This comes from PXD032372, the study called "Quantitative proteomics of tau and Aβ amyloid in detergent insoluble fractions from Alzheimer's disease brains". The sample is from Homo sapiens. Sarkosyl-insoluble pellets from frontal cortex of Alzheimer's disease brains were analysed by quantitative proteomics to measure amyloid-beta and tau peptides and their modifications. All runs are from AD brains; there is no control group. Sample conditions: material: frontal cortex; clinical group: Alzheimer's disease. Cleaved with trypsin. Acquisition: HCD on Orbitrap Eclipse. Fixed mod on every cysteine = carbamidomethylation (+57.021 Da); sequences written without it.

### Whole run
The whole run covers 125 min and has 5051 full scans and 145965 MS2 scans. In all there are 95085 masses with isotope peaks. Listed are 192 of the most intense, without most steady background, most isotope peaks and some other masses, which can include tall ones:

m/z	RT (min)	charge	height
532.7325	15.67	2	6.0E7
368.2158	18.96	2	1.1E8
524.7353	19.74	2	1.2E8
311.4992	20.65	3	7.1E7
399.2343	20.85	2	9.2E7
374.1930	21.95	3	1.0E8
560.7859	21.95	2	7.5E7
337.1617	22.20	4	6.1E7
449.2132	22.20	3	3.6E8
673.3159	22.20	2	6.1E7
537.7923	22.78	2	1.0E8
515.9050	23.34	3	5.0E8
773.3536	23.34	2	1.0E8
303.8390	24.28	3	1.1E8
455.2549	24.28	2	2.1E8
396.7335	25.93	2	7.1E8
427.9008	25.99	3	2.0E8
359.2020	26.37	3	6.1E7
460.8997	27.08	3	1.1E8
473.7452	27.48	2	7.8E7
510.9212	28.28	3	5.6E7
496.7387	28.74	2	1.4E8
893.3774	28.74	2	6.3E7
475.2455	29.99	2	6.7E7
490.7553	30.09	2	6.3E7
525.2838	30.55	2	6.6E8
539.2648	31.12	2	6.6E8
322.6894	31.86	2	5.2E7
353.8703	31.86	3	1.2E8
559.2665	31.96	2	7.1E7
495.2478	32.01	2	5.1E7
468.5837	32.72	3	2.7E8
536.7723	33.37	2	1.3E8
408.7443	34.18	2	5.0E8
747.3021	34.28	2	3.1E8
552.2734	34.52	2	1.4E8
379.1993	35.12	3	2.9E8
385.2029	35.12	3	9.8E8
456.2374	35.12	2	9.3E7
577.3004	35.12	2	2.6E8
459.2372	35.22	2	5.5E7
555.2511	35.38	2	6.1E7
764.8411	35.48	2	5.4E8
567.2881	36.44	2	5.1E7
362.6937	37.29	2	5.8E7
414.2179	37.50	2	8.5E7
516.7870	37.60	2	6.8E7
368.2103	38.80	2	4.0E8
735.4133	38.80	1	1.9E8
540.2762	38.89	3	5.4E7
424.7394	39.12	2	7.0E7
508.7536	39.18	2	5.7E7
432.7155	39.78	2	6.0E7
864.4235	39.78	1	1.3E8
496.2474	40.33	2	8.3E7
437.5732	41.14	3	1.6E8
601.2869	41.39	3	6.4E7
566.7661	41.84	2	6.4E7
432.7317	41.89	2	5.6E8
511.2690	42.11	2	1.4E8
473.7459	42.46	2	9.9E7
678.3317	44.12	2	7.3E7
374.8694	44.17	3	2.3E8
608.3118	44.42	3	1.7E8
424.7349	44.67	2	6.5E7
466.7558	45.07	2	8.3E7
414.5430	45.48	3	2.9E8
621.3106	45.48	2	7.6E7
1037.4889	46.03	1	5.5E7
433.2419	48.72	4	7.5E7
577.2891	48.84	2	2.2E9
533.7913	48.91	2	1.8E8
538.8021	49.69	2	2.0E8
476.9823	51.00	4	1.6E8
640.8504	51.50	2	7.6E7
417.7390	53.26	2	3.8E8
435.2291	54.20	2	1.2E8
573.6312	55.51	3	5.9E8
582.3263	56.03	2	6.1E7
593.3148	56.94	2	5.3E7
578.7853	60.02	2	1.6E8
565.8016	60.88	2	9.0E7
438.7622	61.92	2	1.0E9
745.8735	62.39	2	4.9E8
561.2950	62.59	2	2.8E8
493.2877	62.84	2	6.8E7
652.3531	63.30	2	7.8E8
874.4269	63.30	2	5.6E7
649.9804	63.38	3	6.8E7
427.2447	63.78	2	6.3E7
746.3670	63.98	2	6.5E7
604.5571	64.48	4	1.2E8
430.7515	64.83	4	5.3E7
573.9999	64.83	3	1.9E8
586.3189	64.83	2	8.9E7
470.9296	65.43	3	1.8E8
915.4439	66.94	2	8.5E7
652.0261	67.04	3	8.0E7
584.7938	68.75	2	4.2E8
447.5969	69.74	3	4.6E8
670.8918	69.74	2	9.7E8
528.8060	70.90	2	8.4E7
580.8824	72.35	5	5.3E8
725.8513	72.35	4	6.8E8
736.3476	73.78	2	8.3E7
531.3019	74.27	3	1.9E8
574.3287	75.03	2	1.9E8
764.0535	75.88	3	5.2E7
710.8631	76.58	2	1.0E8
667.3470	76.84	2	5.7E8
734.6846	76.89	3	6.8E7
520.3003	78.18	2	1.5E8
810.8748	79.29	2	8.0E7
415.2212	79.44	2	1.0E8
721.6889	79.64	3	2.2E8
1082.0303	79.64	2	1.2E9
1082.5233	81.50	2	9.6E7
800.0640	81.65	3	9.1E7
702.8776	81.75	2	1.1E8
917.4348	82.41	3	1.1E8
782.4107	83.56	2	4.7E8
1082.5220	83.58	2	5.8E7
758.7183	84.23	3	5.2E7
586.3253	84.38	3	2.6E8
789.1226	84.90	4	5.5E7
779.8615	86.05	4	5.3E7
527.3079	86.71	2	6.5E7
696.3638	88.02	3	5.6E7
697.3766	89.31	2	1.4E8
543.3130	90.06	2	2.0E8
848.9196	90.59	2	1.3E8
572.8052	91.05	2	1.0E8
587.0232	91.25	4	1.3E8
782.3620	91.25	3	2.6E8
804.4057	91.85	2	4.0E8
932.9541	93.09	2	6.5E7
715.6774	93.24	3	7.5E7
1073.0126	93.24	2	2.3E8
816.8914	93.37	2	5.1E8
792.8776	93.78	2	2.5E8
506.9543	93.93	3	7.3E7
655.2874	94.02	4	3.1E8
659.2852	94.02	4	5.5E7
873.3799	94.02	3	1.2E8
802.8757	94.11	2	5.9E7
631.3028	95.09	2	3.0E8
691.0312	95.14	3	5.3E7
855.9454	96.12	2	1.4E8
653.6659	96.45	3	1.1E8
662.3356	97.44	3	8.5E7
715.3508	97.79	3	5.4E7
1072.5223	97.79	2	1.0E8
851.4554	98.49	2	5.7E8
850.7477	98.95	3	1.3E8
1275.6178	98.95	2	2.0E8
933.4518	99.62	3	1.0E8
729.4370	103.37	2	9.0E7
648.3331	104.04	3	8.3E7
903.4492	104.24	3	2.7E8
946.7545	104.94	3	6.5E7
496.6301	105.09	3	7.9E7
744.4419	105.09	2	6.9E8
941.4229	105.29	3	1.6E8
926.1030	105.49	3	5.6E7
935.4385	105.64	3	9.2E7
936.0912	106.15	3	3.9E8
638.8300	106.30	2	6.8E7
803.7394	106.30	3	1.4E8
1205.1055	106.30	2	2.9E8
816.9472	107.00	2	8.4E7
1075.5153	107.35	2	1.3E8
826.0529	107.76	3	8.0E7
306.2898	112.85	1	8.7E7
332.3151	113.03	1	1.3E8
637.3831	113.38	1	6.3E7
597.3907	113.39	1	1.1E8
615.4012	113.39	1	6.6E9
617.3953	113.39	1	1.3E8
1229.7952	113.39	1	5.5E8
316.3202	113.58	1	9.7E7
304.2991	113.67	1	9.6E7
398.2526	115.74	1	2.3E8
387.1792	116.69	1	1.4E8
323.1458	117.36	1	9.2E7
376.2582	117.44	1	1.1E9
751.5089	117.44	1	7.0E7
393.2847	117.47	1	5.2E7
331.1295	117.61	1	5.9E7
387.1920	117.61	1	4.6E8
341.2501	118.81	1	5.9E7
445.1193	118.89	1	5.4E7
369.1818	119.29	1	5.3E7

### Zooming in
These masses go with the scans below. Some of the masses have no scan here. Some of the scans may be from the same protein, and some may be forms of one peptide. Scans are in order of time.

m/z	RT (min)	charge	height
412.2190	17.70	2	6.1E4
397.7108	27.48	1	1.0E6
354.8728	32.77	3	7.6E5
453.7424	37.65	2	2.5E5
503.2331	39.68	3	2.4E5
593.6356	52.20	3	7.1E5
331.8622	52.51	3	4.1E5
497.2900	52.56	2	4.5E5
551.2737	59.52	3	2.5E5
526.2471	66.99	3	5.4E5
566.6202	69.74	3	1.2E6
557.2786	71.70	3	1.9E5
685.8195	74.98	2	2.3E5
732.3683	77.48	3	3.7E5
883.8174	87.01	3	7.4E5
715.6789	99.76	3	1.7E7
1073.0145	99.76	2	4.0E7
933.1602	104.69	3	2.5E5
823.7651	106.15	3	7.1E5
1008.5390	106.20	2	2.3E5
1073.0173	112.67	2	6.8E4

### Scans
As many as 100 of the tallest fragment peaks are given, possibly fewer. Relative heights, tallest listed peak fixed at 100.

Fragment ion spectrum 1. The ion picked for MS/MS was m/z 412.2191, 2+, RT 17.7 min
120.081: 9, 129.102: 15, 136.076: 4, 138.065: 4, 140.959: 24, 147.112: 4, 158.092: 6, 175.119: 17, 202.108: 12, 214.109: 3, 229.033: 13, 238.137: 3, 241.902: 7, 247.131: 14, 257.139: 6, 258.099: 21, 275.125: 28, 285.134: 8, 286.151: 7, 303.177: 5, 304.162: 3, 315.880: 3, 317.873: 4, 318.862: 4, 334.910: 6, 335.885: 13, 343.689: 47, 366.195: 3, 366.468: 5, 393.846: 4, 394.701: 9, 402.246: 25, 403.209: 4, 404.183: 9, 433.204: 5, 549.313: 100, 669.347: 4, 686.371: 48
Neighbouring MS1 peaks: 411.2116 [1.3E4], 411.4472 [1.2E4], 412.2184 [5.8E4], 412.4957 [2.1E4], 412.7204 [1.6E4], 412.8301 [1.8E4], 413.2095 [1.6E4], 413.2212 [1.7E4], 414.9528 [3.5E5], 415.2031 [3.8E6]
Annotation:
175.119 → y1+ +R
303.177 → y3+ +AG
402.246 → y4+ +V
549.313 → y5+ +F
686.371 → y6+ +H
343.689 → y6++
275.125 → b2+ +HH
158.092 → y1-NH3+
286.151 → y3-NH3+
669.347 → y6-NH3+
404.183 → b3-H2O+
247.131 → a2+
403.209 → p-H2O++
257.139 → internal-HF-CO
285.134 → internal-HF
120.081 → imm(F)
Ranked matches:
1. HHFVAGR - 99%
Source protein: YjeF N-terminal domain-containing protein 3 (YJEFN3, A6XGL0)

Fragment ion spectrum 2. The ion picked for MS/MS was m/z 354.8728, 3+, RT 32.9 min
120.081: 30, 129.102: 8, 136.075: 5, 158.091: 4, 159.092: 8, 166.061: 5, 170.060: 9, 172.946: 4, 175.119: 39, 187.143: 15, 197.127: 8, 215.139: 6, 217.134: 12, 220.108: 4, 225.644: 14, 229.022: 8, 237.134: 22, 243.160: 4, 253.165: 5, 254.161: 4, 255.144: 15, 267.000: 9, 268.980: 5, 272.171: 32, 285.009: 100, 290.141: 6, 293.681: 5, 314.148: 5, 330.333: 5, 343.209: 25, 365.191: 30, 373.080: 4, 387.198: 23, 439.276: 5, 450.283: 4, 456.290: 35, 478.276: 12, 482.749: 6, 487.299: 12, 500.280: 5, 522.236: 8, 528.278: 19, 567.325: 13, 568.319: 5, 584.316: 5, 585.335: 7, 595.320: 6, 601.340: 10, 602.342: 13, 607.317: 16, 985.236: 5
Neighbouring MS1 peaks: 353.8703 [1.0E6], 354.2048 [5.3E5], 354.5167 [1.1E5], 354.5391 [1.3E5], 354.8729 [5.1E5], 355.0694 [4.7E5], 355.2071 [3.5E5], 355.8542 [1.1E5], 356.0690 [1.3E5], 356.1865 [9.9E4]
Annotation:
175.119 → y1+ +R
272.171 → y2+ +P
343.209 → y3+ +A
456.290 → y4+ +L
585.335 → y5+ +E
237.134 → b2+ +VH
365.191 → b3+ +Q
478.276 → b4+ +I
607.317 → b5+ +E
158.091 → y1-NH3+
254.161 → y2-H2O+
255.144 → y2-NH3+
567.325 → y5-H2O+
450.283 → a4+
Ranked matches:
1. VHQIELAPR - 99%
Source protein: Serine/threonine-protein kinase MRCK beta (CDC42BPB, Q9Y5S2)

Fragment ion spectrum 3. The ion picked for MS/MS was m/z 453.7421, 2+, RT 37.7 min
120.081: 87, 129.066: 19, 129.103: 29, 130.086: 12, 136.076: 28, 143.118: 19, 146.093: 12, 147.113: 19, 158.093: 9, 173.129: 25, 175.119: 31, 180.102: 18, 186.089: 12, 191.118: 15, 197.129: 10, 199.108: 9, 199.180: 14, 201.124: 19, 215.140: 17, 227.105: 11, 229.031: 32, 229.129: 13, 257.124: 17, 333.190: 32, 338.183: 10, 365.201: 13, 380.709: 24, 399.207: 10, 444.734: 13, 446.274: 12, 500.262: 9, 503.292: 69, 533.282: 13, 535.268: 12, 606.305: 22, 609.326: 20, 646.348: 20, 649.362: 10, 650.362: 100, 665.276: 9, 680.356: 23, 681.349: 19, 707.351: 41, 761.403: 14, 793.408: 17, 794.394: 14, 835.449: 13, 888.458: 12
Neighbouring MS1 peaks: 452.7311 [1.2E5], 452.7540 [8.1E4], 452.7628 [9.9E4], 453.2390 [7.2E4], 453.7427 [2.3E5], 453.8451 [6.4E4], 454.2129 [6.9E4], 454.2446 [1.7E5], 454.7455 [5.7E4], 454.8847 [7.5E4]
Annotation:
175.119 → y1+ +R
333.190 → y3+ +SA
446.274 → y4+ +I
503.292 → y5+ +G
650.362 → y6+ +F
835.449 → y8+ +GQ
129.066 → b2+ +AG
257.124 → b3+ +Q
158.093 → y1-NH3+
761.403 → y7-NH3+
380.709 → y7-H2O++
229.129 → a3+
444.734 → p-H2O++
173.129 → internal-IS-CO
186.089 → internal-GQ
201.124 → internal-IS
120.081 → imm(F)
Ranked matches:
1. AGQFGISAR - 99%
Source protein: Zinc finger FYVE domain-containing protein 9 (ZFYVE9, O95405)

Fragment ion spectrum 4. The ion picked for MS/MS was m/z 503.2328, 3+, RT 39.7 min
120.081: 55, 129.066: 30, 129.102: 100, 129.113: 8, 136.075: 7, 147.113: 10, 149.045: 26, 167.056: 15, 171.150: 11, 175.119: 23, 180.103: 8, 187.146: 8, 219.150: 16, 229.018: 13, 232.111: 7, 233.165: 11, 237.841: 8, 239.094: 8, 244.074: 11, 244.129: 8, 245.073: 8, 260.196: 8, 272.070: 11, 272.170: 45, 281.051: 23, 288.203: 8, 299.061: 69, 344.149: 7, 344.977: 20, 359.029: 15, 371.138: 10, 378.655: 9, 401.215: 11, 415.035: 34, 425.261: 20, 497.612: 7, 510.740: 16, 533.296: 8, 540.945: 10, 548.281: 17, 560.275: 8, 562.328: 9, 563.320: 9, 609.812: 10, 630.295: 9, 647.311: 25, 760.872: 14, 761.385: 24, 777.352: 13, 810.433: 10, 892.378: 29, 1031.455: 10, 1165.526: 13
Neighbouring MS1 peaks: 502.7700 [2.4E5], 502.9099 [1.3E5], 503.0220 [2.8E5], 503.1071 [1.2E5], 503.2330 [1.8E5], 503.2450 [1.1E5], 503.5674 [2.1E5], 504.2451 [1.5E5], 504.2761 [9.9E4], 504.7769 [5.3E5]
Annotation:
175.119 → y1+ +R
272.170 → y2+ +P
401.215 → y3+ +E
548.281 → y4+ +F
777.352 → y6+ +ND
892.378 → y7+ +D
510.740 → y8++ +K
560.275 → y9++ +V
609.812 → y10++ +V
272.070 → b2-H2O+
371.138 → b3-H2O+
120.081 → imm(F)
129.113 → imm(R)
Ranked matches:
1. ECVVKDNDFEPR - 99%
Source protein: Neuroendocrine convertase 1 (PCSK1, P29120)

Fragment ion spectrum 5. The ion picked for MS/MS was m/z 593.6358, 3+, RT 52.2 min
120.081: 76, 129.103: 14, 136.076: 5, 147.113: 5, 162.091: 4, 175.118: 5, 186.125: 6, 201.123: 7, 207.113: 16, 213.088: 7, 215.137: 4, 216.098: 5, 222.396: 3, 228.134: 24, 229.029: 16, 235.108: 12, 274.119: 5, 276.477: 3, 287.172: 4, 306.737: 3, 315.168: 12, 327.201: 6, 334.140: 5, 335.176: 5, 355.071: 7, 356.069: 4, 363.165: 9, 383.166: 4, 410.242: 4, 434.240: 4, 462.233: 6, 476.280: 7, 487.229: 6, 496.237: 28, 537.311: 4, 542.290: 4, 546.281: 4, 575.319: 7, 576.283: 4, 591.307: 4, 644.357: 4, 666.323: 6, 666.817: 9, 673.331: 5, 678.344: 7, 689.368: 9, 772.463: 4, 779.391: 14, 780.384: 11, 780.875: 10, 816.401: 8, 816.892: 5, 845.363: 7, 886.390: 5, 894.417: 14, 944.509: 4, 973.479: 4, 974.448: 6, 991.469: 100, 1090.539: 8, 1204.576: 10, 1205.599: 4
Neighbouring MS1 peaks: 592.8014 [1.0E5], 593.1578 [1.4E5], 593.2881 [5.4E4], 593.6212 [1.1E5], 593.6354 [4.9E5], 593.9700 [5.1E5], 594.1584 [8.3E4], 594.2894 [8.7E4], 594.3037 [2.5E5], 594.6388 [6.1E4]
Annotation:
147.113 → y1+ +K
476.280 → y4+ +NSK
591.307 → y5+ +D
678.344 → y6+ +S
779.391 → y7+ +T
894.417 → y8+ +D
991.469 → y9+ +P
496.237 → y9++
1090.539 → y10+ +V
1204.576 → y11+ +N
816.401 → y16++
235.108 → b2+ +FS
363.165 → b4+ +GA
462.233 → b5+ +V
575.319 → b6+ +L
689.368 → b7+ +N
816.892 → b16++
129.103 → y1-H2O+
974.448 → y9-NH3+
487.229 → y9-H2O++
274.119 → b3-H2O+
207.113 → a2+
434.240 → a5+
213.088 → internal-PD
216.098 → internal-SGA
228.134 → internal-LN
315.168 → internal-SGAV
327.201 → internal-VLN
120.081 → imm(F)
Ranked matches:
1. FSGAVLNVPDTSDNSKK - 99%
Source protein: Serine/threonine-protein kinase MRCK beta (CDC42BPB, Q9Y5S2)

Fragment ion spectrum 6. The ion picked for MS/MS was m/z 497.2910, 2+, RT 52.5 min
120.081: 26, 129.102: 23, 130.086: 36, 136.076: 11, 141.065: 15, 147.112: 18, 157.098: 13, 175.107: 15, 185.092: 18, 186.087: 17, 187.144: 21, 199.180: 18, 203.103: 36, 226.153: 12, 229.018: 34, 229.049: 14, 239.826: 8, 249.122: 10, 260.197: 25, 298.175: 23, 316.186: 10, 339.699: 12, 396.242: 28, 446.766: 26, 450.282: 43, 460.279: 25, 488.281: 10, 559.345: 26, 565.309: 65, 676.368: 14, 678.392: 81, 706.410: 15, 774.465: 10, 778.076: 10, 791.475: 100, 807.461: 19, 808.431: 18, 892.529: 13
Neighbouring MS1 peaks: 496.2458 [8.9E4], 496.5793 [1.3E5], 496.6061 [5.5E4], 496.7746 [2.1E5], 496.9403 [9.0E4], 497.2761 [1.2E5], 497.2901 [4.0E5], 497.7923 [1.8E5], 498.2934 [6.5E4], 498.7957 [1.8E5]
Annotation:
450.282 → y3+ +KFR
565.309 → y4+ +D
678.392 → y5+ +L
339.699 → y5++
791.475 → y6+ +L
396.242 → y6++
892.529 → y7+ +T
446.766 → y7++
203.103 → b2+ +TT
316.186 → b3+ +L
185.092 → b2-H2O+
298.175 → b3-H2O+
175.107 → a2+
488.281 → p-H2O++
120.081 → imm(F)
Ranked matches:
1. TTLLDKFR - 99%
Source protein: Translation initiation factor IF-2, mitochondrial (MTIF2, P46199)
Another precursor seems to contribute: ANTFVAELK (2+), giving y1+ 147.112, b2+ 186.087, y2+ 260.197, y4+ 460.279, y5+ 559.345, y6+ 706.410, y7+ 807.461

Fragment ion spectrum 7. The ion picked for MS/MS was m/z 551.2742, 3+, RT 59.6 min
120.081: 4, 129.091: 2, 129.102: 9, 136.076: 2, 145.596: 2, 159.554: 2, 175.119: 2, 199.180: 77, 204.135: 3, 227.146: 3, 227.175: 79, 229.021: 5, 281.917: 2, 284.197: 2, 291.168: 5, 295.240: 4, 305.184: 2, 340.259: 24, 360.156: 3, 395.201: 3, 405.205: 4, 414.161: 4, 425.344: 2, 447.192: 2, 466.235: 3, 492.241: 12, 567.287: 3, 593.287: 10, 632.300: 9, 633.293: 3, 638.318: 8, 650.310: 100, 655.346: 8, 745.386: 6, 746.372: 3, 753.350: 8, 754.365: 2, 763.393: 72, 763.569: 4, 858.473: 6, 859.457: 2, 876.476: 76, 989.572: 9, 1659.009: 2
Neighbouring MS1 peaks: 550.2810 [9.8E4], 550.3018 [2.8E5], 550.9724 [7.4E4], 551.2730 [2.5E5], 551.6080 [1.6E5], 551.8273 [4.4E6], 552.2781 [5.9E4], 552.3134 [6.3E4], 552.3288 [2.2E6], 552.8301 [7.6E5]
Annotation:
175.119 → y1+ +R
395.201 → y3+ +GY
466.235 → y4+ +A
567.287 → y5+ +T
638.318 → y6+ +A
753.350 → y7+ +D
655.346 → b6+
120.081 → imm(F)
136.076 → imm(Y)
Ranked matches:
1. KIPDSNPFDATAGYR - 90%
Source protein: Rab11 family-interacting protein 2 (RAB11FIP2, Q7L804)
Another precursor seems to contribute: LLLLGTSNSGK (2+), giving y2+ 204.135, b2+ 227.175, y3+ 291.168, b3+ 340.259, y4+ 405.205, y5+ 492.241, y6+ 593.287, y7+ 650.310, y8+ 763.393, y9+ 876.476

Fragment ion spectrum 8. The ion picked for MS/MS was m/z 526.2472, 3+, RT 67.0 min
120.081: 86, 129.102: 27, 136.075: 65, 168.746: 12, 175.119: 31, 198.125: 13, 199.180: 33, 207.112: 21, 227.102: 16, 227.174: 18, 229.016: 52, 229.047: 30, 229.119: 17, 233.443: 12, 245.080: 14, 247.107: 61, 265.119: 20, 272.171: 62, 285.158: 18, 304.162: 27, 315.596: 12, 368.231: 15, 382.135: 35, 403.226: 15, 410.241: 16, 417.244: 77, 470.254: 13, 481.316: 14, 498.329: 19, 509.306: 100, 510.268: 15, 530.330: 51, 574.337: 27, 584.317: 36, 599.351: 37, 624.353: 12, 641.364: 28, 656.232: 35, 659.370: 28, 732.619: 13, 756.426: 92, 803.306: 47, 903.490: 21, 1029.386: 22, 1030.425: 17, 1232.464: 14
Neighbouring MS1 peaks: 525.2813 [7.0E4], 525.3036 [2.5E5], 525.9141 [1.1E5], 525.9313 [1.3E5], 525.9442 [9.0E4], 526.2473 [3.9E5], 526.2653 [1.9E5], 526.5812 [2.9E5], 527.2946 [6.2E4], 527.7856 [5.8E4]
Annotation:
175.119 → y1+ +R
304.162 → y2+ +E
417.244 → y3+ +I
530.330 → y4+ +I
659.370 → y5+ +E
756.426 → y6+ +P
903.490 → y7+ +F
641.364 → y5-H2O+
656.232 → b5-H2O+
803.306 → b6-H2O+
1029.386 → b8-H2O+
265.119 → a2+
199.180 → internal-II-CO
227.102 → internal-PE
227.174 → internal-II
382.135 → internal-DEH
120.081 → imm(F)
136.075 → imm(Y)
Ranked matches:
1. EYDEHFPEIIER - 99%
Source protein: Melanoma-associated antigen D4 (MAGED4, Q96JG8)

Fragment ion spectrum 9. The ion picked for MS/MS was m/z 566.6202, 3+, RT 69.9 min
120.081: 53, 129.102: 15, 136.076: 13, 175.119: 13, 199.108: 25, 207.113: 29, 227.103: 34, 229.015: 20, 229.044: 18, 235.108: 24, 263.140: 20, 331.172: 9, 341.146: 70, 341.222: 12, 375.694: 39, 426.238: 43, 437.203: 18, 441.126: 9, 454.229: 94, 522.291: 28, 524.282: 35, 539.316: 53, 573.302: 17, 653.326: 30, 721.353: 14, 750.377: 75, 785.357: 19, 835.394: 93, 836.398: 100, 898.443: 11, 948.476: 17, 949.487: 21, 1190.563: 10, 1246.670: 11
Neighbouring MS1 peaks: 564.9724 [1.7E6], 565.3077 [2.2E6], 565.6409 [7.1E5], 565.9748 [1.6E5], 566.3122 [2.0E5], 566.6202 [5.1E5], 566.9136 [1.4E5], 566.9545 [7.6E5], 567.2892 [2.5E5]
Annotation:
175.119 → y1+ +R
524.282 → y4+ +YSV
653.326 → y5+ +E
750.377 → y6+ +P
375.694 → y6++
573.302 → b5+
835.394 → b7+ +FD
948.476 → b8+ +L
120.081 → imm(F)
136.076 → imm(Y)
836.398 → b7+ isotope
Ranked matches:
1. STRVEFDLPEYSVR - 90%
Source protein: Sorting nexin-30 (SNX30, Q5VWJ9)

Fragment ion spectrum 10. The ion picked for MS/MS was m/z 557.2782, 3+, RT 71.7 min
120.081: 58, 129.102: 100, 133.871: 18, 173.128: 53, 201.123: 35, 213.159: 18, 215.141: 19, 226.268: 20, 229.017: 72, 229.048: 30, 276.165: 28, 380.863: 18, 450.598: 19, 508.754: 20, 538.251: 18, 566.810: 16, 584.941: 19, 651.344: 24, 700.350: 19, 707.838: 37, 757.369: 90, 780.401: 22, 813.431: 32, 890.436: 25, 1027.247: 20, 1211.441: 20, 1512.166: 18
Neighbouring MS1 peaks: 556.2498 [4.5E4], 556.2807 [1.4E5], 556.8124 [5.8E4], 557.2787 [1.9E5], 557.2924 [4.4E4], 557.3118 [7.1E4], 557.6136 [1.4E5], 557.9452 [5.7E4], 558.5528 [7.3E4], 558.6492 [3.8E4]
Annotation:
276.165 → y2+ +TR
651.344 → y5+ +FVE
780.401 → y6+ +E
707.838 → y11++
757.369 → y12++ +V
890.436 → b8+
129.102 → a2+
120.081 → imm(F)
Ranked matches:
1. GVVDRFSEEFVETR - 90%
Source protein: Sorting nexin-30 (SNX30, Q5VWJ9)

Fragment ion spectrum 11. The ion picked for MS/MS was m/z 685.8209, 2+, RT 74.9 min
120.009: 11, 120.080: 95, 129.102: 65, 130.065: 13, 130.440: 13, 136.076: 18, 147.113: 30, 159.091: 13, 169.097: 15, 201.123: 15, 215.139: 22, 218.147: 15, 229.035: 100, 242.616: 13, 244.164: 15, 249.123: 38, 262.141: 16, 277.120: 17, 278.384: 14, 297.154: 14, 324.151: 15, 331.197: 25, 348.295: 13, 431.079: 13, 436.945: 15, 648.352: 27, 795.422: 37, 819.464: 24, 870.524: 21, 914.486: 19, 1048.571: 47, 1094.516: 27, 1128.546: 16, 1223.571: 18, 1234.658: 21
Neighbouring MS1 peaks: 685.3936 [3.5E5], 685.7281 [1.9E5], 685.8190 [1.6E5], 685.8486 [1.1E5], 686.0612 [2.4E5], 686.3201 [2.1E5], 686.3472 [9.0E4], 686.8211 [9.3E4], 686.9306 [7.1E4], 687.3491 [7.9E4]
Annotation:
147.113 → y1+ +K
244.164 → y2+ +P
331.197 → y3+ +S
819.464 → y7+
1094.516 → y9+ +DC
1223.571 → y10+ +E
277.120 → b2+ +FE
129.102 → y1-H2O+
249.123 → a2+
120.080 → imm(F)
Ranked matches:
1. FEDCFEIVSPK - 99%
Source protein: Guanylate cyclase soluble subunit alpha-2 (GUCY1A2, P33402)

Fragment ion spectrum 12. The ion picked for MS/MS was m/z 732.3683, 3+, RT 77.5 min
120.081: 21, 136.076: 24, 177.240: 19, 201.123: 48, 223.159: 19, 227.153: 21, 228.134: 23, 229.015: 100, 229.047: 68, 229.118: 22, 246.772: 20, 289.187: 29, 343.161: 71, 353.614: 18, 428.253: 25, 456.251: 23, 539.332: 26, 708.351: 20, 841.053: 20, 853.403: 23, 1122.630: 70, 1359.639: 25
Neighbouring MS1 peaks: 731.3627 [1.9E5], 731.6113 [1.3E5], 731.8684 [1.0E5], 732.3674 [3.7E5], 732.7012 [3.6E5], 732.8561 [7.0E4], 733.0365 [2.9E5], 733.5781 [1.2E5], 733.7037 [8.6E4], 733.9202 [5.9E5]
Annotation: no assignments
Ranked matches: no reliable match

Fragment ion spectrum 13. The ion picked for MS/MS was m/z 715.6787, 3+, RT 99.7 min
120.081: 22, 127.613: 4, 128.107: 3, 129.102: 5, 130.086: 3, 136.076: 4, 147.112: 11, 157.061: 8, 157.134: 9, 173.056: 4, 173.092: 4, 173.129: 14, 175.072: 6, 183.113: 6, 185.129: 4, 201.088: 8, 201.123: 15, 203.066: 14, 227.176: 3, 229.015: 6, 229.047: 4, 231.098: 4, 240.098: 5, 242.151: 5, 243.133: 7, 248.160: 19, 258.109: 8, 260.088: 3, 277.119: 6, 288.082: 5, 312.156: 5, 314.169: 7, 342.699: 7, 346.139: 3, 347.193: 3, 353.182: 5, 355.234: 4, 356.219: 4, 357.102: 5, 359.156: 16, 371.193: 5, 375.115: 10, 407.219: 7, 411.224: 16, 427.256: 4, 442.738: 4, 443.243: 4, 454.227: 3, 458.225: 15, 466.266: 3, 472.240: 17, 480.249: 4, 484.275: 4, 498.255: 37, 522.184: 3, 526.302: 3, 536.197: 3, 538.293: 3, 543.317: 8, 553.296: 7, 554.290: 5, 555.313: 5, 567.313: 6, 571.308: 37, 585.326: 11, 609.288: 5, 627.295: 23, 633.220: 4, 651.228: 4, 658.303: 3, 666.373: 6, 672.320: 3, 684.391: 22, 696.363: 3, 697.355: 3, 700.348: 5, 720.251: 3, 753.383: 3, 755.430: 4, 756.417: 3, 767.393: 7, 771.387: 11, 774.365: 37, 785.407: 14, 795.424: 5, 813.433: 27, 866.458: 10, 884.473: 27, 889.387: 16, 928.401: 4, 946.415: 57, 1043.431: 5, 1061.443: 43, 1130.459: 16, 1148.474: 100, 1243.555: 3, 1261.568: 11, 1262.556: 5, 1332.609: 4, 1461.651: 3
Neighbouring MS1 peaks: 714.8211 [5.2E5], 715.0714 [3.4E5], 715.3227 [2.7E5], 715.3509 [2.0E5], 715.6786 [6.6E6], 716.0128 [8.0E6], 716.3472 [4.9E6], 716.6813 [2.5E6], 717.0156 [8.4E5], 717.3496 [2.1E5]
Annotation:
147.112 → y1+ +K
248.160 → y2+ +T
411.224 → y3+ +Y
498.255 → y4+ +S
627.295 → y5+ +E
774.365 → y6+ +F
889.387 → y7+ +D
946.415 → y8+ +G
201.123 → b2+ +VT
458.225 → b4+ +EQ
571.308 → b5+ +L
684.391 → b6+ +I
813.433 → b7+ +E
884.473 → b8+ +A
129.102 → y1-H2O+
130.086 → y1-NH3+
480.249 → y4-H2O+
609.288 → y5-H2O+
928.401 → y8-H2O+
1043.431 → y9-NH3+
1130.459 → y10-NH3+
1243.555 → y11-NH3+
183.113 → b2-H2O+
312.156 → b3-H2O+
553.296 → b5-H2O+
795.424 → b7-H2O+
866.458 → b8-H2O+
173.129 → a2+
543.317 → a5+
157.134 → internal-AI-CO
173.056 → internal-GD
173.092 → internal-EA-CO
185.129 → internal-AI
201.088 → internal-EA
227.176 → internal-LI
231.098 → internal-TE
240.098 → internal-EQ-H2O
242.151 → internal-QL
243.133 → internal-IE
258.109 → internal-EQ
277.119 → internal-FE
314.169 → internal-IEA
353.182 → internal-EQL-H2O
355.234 → internal-QLI
356.219 → internal-LIE
359.156 → internal-TEQ
371.193 → internal-EQL
427.256 → internal-LIEA
472.240 → internal-TEQL
484.275 → internal-EQLI
120.081 → imm(F)
136.076 → imm(Y)
Ranked matches:
1. VTEQLIEAISNGDFESYTK at M+1 - 90%
Source protein: Calcium/calmodulin-dependent protein kinase type II subunit alpha (CAMK2A, Q9UQM7)

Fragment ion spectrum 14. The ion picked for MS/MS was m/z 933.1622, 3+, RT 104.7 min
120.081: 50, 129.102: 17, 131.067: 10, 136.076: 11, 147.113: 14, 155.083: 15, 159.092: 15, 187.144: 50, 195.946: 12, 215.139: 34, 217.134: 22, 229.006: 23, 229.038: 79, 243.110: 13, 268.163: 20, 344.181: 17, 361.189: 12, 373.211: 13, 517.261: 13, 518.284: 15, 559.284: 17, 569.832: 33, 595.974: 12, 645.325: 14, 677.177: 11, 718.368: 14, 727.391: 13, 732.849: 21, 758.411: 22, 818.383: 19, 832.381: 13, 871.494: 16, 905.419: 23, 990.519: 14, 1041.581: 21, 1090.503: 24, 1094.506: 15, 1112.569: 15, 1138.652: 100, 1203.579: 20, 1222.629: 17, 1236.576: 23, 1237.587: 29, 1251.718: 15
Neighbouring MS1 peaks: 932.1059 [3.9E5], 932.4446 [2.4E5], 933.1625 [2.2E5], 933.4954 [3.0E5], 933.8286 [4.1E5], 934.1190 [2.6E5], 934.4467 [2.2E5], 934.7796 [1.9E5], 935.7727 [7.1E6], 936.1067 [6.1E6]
Annotation:
147.113 → y1+ +K
373.211 → y3+ +PE
517.261 → y5+ +GS
645.325 → y6+ +Q
758.411 → y7+ +I
871.494 → y8+ +L
1041.581 → y10+ +GL
1138.652 → y11+ +P
569.832 → y11++
1251.718 → y12+ +L
215.139 → b2+ +TL
344.181 → b3+ +E
1112.569 → b9+
129.102 → y1-H2O+
187.144 → a2+
155.083 → internal-PG
120.081 → imm(F)
159.092 → imm(W)
Ranked matches:
1. TLEPVWKEEASFELPGLLIQGSPEK - 99%
Source protein: Rab11 family-interacting protein 2 (RAB11FIP2, Q7L804)

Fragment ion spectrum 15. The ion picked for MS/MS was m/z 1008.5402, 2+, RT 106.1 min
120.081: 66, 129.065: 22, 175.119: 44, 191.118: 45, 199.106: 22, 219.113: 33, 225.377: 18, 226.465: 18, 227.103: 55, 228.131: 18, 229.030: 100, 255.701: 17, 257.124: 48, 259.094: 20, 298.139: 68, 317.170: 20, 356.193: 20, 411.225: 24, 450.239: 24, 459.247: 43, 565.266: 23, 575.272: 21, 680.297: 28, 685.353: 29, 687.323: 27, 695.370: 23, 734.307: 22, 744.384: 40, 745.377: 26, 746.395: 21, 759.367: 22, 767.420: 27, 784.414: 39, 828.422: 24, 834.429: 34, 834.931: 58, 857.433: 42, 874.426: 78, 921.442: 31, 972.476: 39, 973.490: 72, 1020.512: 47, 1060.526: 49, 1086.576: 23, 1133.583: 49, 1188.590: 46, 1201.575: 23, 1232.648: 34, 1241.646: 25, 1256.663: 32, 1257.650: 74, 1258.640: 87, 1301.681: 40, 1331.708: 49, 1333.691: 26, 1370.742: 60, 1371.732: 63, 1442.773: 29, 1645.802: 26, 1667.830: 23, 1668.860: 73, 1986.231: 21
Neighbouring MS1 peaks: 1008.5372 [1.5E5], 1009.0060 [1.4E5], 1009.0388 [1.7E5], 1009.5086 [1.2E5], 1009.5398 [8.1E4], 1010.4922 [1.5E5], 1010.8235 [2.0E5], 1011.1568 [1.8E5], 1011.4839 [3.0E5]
Annotation:
450.239 → y4+
565.266 → y5+ +D
680.297 → y6+ +D
921.442 → y9+ +VAA
1020.512 → y10+ +V
1133.583 → y11+ +L
1232.648 → y12+ +V
1331.708 → y13+ +V
129.065 → b2+ +GA
257.124 → b3+ +Q
356.193 → b4+ +V
685.353 → b7+ +TDI
784.414 → b8+ +V
734.307 → y7-NH3+
857.433 → y9-CH4SO+
Ranked matches:
1. GAQVTDIVVLVVAADDGVM[Oxidation]K - 99%
Source protein: Translation initiation factor IF-2, mitochondrial (MTIF2, P46199)

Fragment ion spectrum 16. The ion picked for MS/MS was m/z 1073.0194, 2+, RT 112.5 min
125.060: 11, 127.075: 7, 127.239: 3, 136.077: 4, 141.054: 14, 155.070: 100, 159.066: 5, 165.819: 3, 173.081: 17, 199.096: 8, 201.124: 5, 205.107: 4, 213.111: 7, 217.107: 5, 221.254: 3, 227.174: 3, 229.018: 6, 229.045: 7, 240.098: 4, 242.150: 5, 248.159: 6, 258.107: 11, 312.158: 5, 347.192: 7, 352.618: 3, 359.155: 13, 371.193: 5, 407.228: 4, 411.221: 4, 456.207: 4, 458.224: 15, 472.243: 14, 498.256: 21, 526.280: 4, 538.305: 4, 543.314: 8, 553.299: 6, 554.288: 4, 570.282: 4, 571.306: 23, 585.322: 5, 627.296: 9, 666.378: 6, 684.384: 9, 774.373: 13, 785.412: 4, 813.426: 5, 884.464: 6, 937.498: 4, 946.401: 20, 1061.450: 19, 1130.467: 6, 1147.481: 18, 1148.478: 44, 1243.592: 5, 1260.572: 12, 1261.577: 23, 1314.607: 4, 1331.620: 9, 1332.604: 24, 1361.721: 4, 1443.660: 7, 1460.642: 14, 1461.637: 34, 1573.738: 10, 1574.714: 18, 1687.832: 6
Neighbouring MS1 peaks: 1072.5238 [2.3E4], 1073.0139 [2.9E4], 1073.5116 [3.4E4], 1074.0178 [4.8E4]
Annotation:
248.159 → y2+ +TK
411.221 → y3+ +Y
498.256 → y4+ +S
627.296 → y5+ +E
774.373 → y6+ +F
946.401 → y8+ +GD
1147.481 → y10+ +SN
1260.572 → y11+ +I
1331.620 → y12+ +A
1460.642 → y13+ +E
1573.738 → y14+ +I
201.124 → b2+ +VT
458.224 → b4+ +EQ
571.306 → b5+ +L
684.384 → b6+ +I
813.426 → b7+ +E
884.464 → b8+ +A
1130.467 → y10-NH3+
1314.607 → y12-NH3+
312.158 → b3-H2O+
553.299 → b5-H2O+
554.288 → b5-NH3+
666.378 → b6-H2O+
543.314 → a5+
359.155 → internal-TEQ
371.193 → internal-EQL
136.077 → imm(Y)
1148.478 → y10+ isotope
1261.577 → y11+ isotope
1461.637 → y13+ isotope
Ranked matches:
1. VTEQLIEAISNGDFESYTK at M+1 - 90%
Source protein: Calcium/calmodulin-dependent protein kinase type II subunit alpha (CAMK2A, Q9UQM7)

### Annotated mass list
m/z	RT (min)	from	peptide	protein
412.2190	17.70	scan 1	HHFVAGR	YJEFN3
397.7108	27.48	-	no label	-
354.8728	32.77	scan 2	VHQIELAPR	CDC42BPB
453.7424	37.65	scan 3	AGQFGISAR	ZFYVE9
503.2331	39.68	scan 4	ECVVKDNDFEPR	PCSK1
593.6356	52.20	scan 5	FSGAVLNVPDTSDNSKK	CDC42BPB
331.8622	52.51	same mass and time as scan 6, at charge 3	TTLLDKFR	MTIF2
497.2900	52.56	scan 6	TTLLDKFR	MTIF2
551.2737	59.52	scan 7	KIPDSNPFDATAGYR	RAB11FIP2
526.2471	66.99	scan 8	EYDEHFPEIIER	MAGED4
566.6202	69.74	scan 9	STRVEFDLPEYSVR	SNX30
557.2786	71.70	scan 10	GVVDRFSEEFVETR	SNX30
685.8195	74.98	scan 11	FEDCFEIVSPK	GUCY1A2
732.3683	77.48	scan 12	no label	-
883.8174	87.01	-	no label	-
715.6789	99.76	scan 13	VTEQLIEAISNGDFESYTK at M+1	CAMK2A
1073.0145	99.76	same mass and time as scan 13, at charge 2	VTEQLIEAISNGDFESYTK at M+1	CAMK2A
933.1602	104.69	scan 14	TLEPVWKEEASFELPGLLIQGSPEK	RAB11FIP2
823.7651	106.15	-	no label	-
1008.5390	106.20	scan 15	GAQVTDIVVLVVAADDGVM[Oxidation]K	MTIF2
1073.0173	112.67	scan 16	VTEQLIEAISNGDFESYTK at M+1	CAMK2A

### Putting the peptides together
- Scans 2 and 5: 2 peptides of Serine/threonine-protein kinase MRCK beta (CDC42BPB, Q9Y5S2). These scans cover residues 1281-1289 and 1529-1545 of its 1711 residues.
- Scans 6 and 15: 2 peptides of Translation initiation factor IF-2, mitochondrial (MTIF2, P46199). These scans cover residues 194-201 and 248-267 of its 727 residues.
- Scans 7 and 14: 2 peptides of Rab11 family-interacting protein 2 (RAB11FIP2, Q7L804). These scans cover residues 55-79 and 435-449 of its 512 residues.
- Scans 9 and 10: 2 peptides of Sorting nexin-30 (SNX30, Q5VWJ9). These scans cover residues 117-130 and 163-176 of its 437 residues.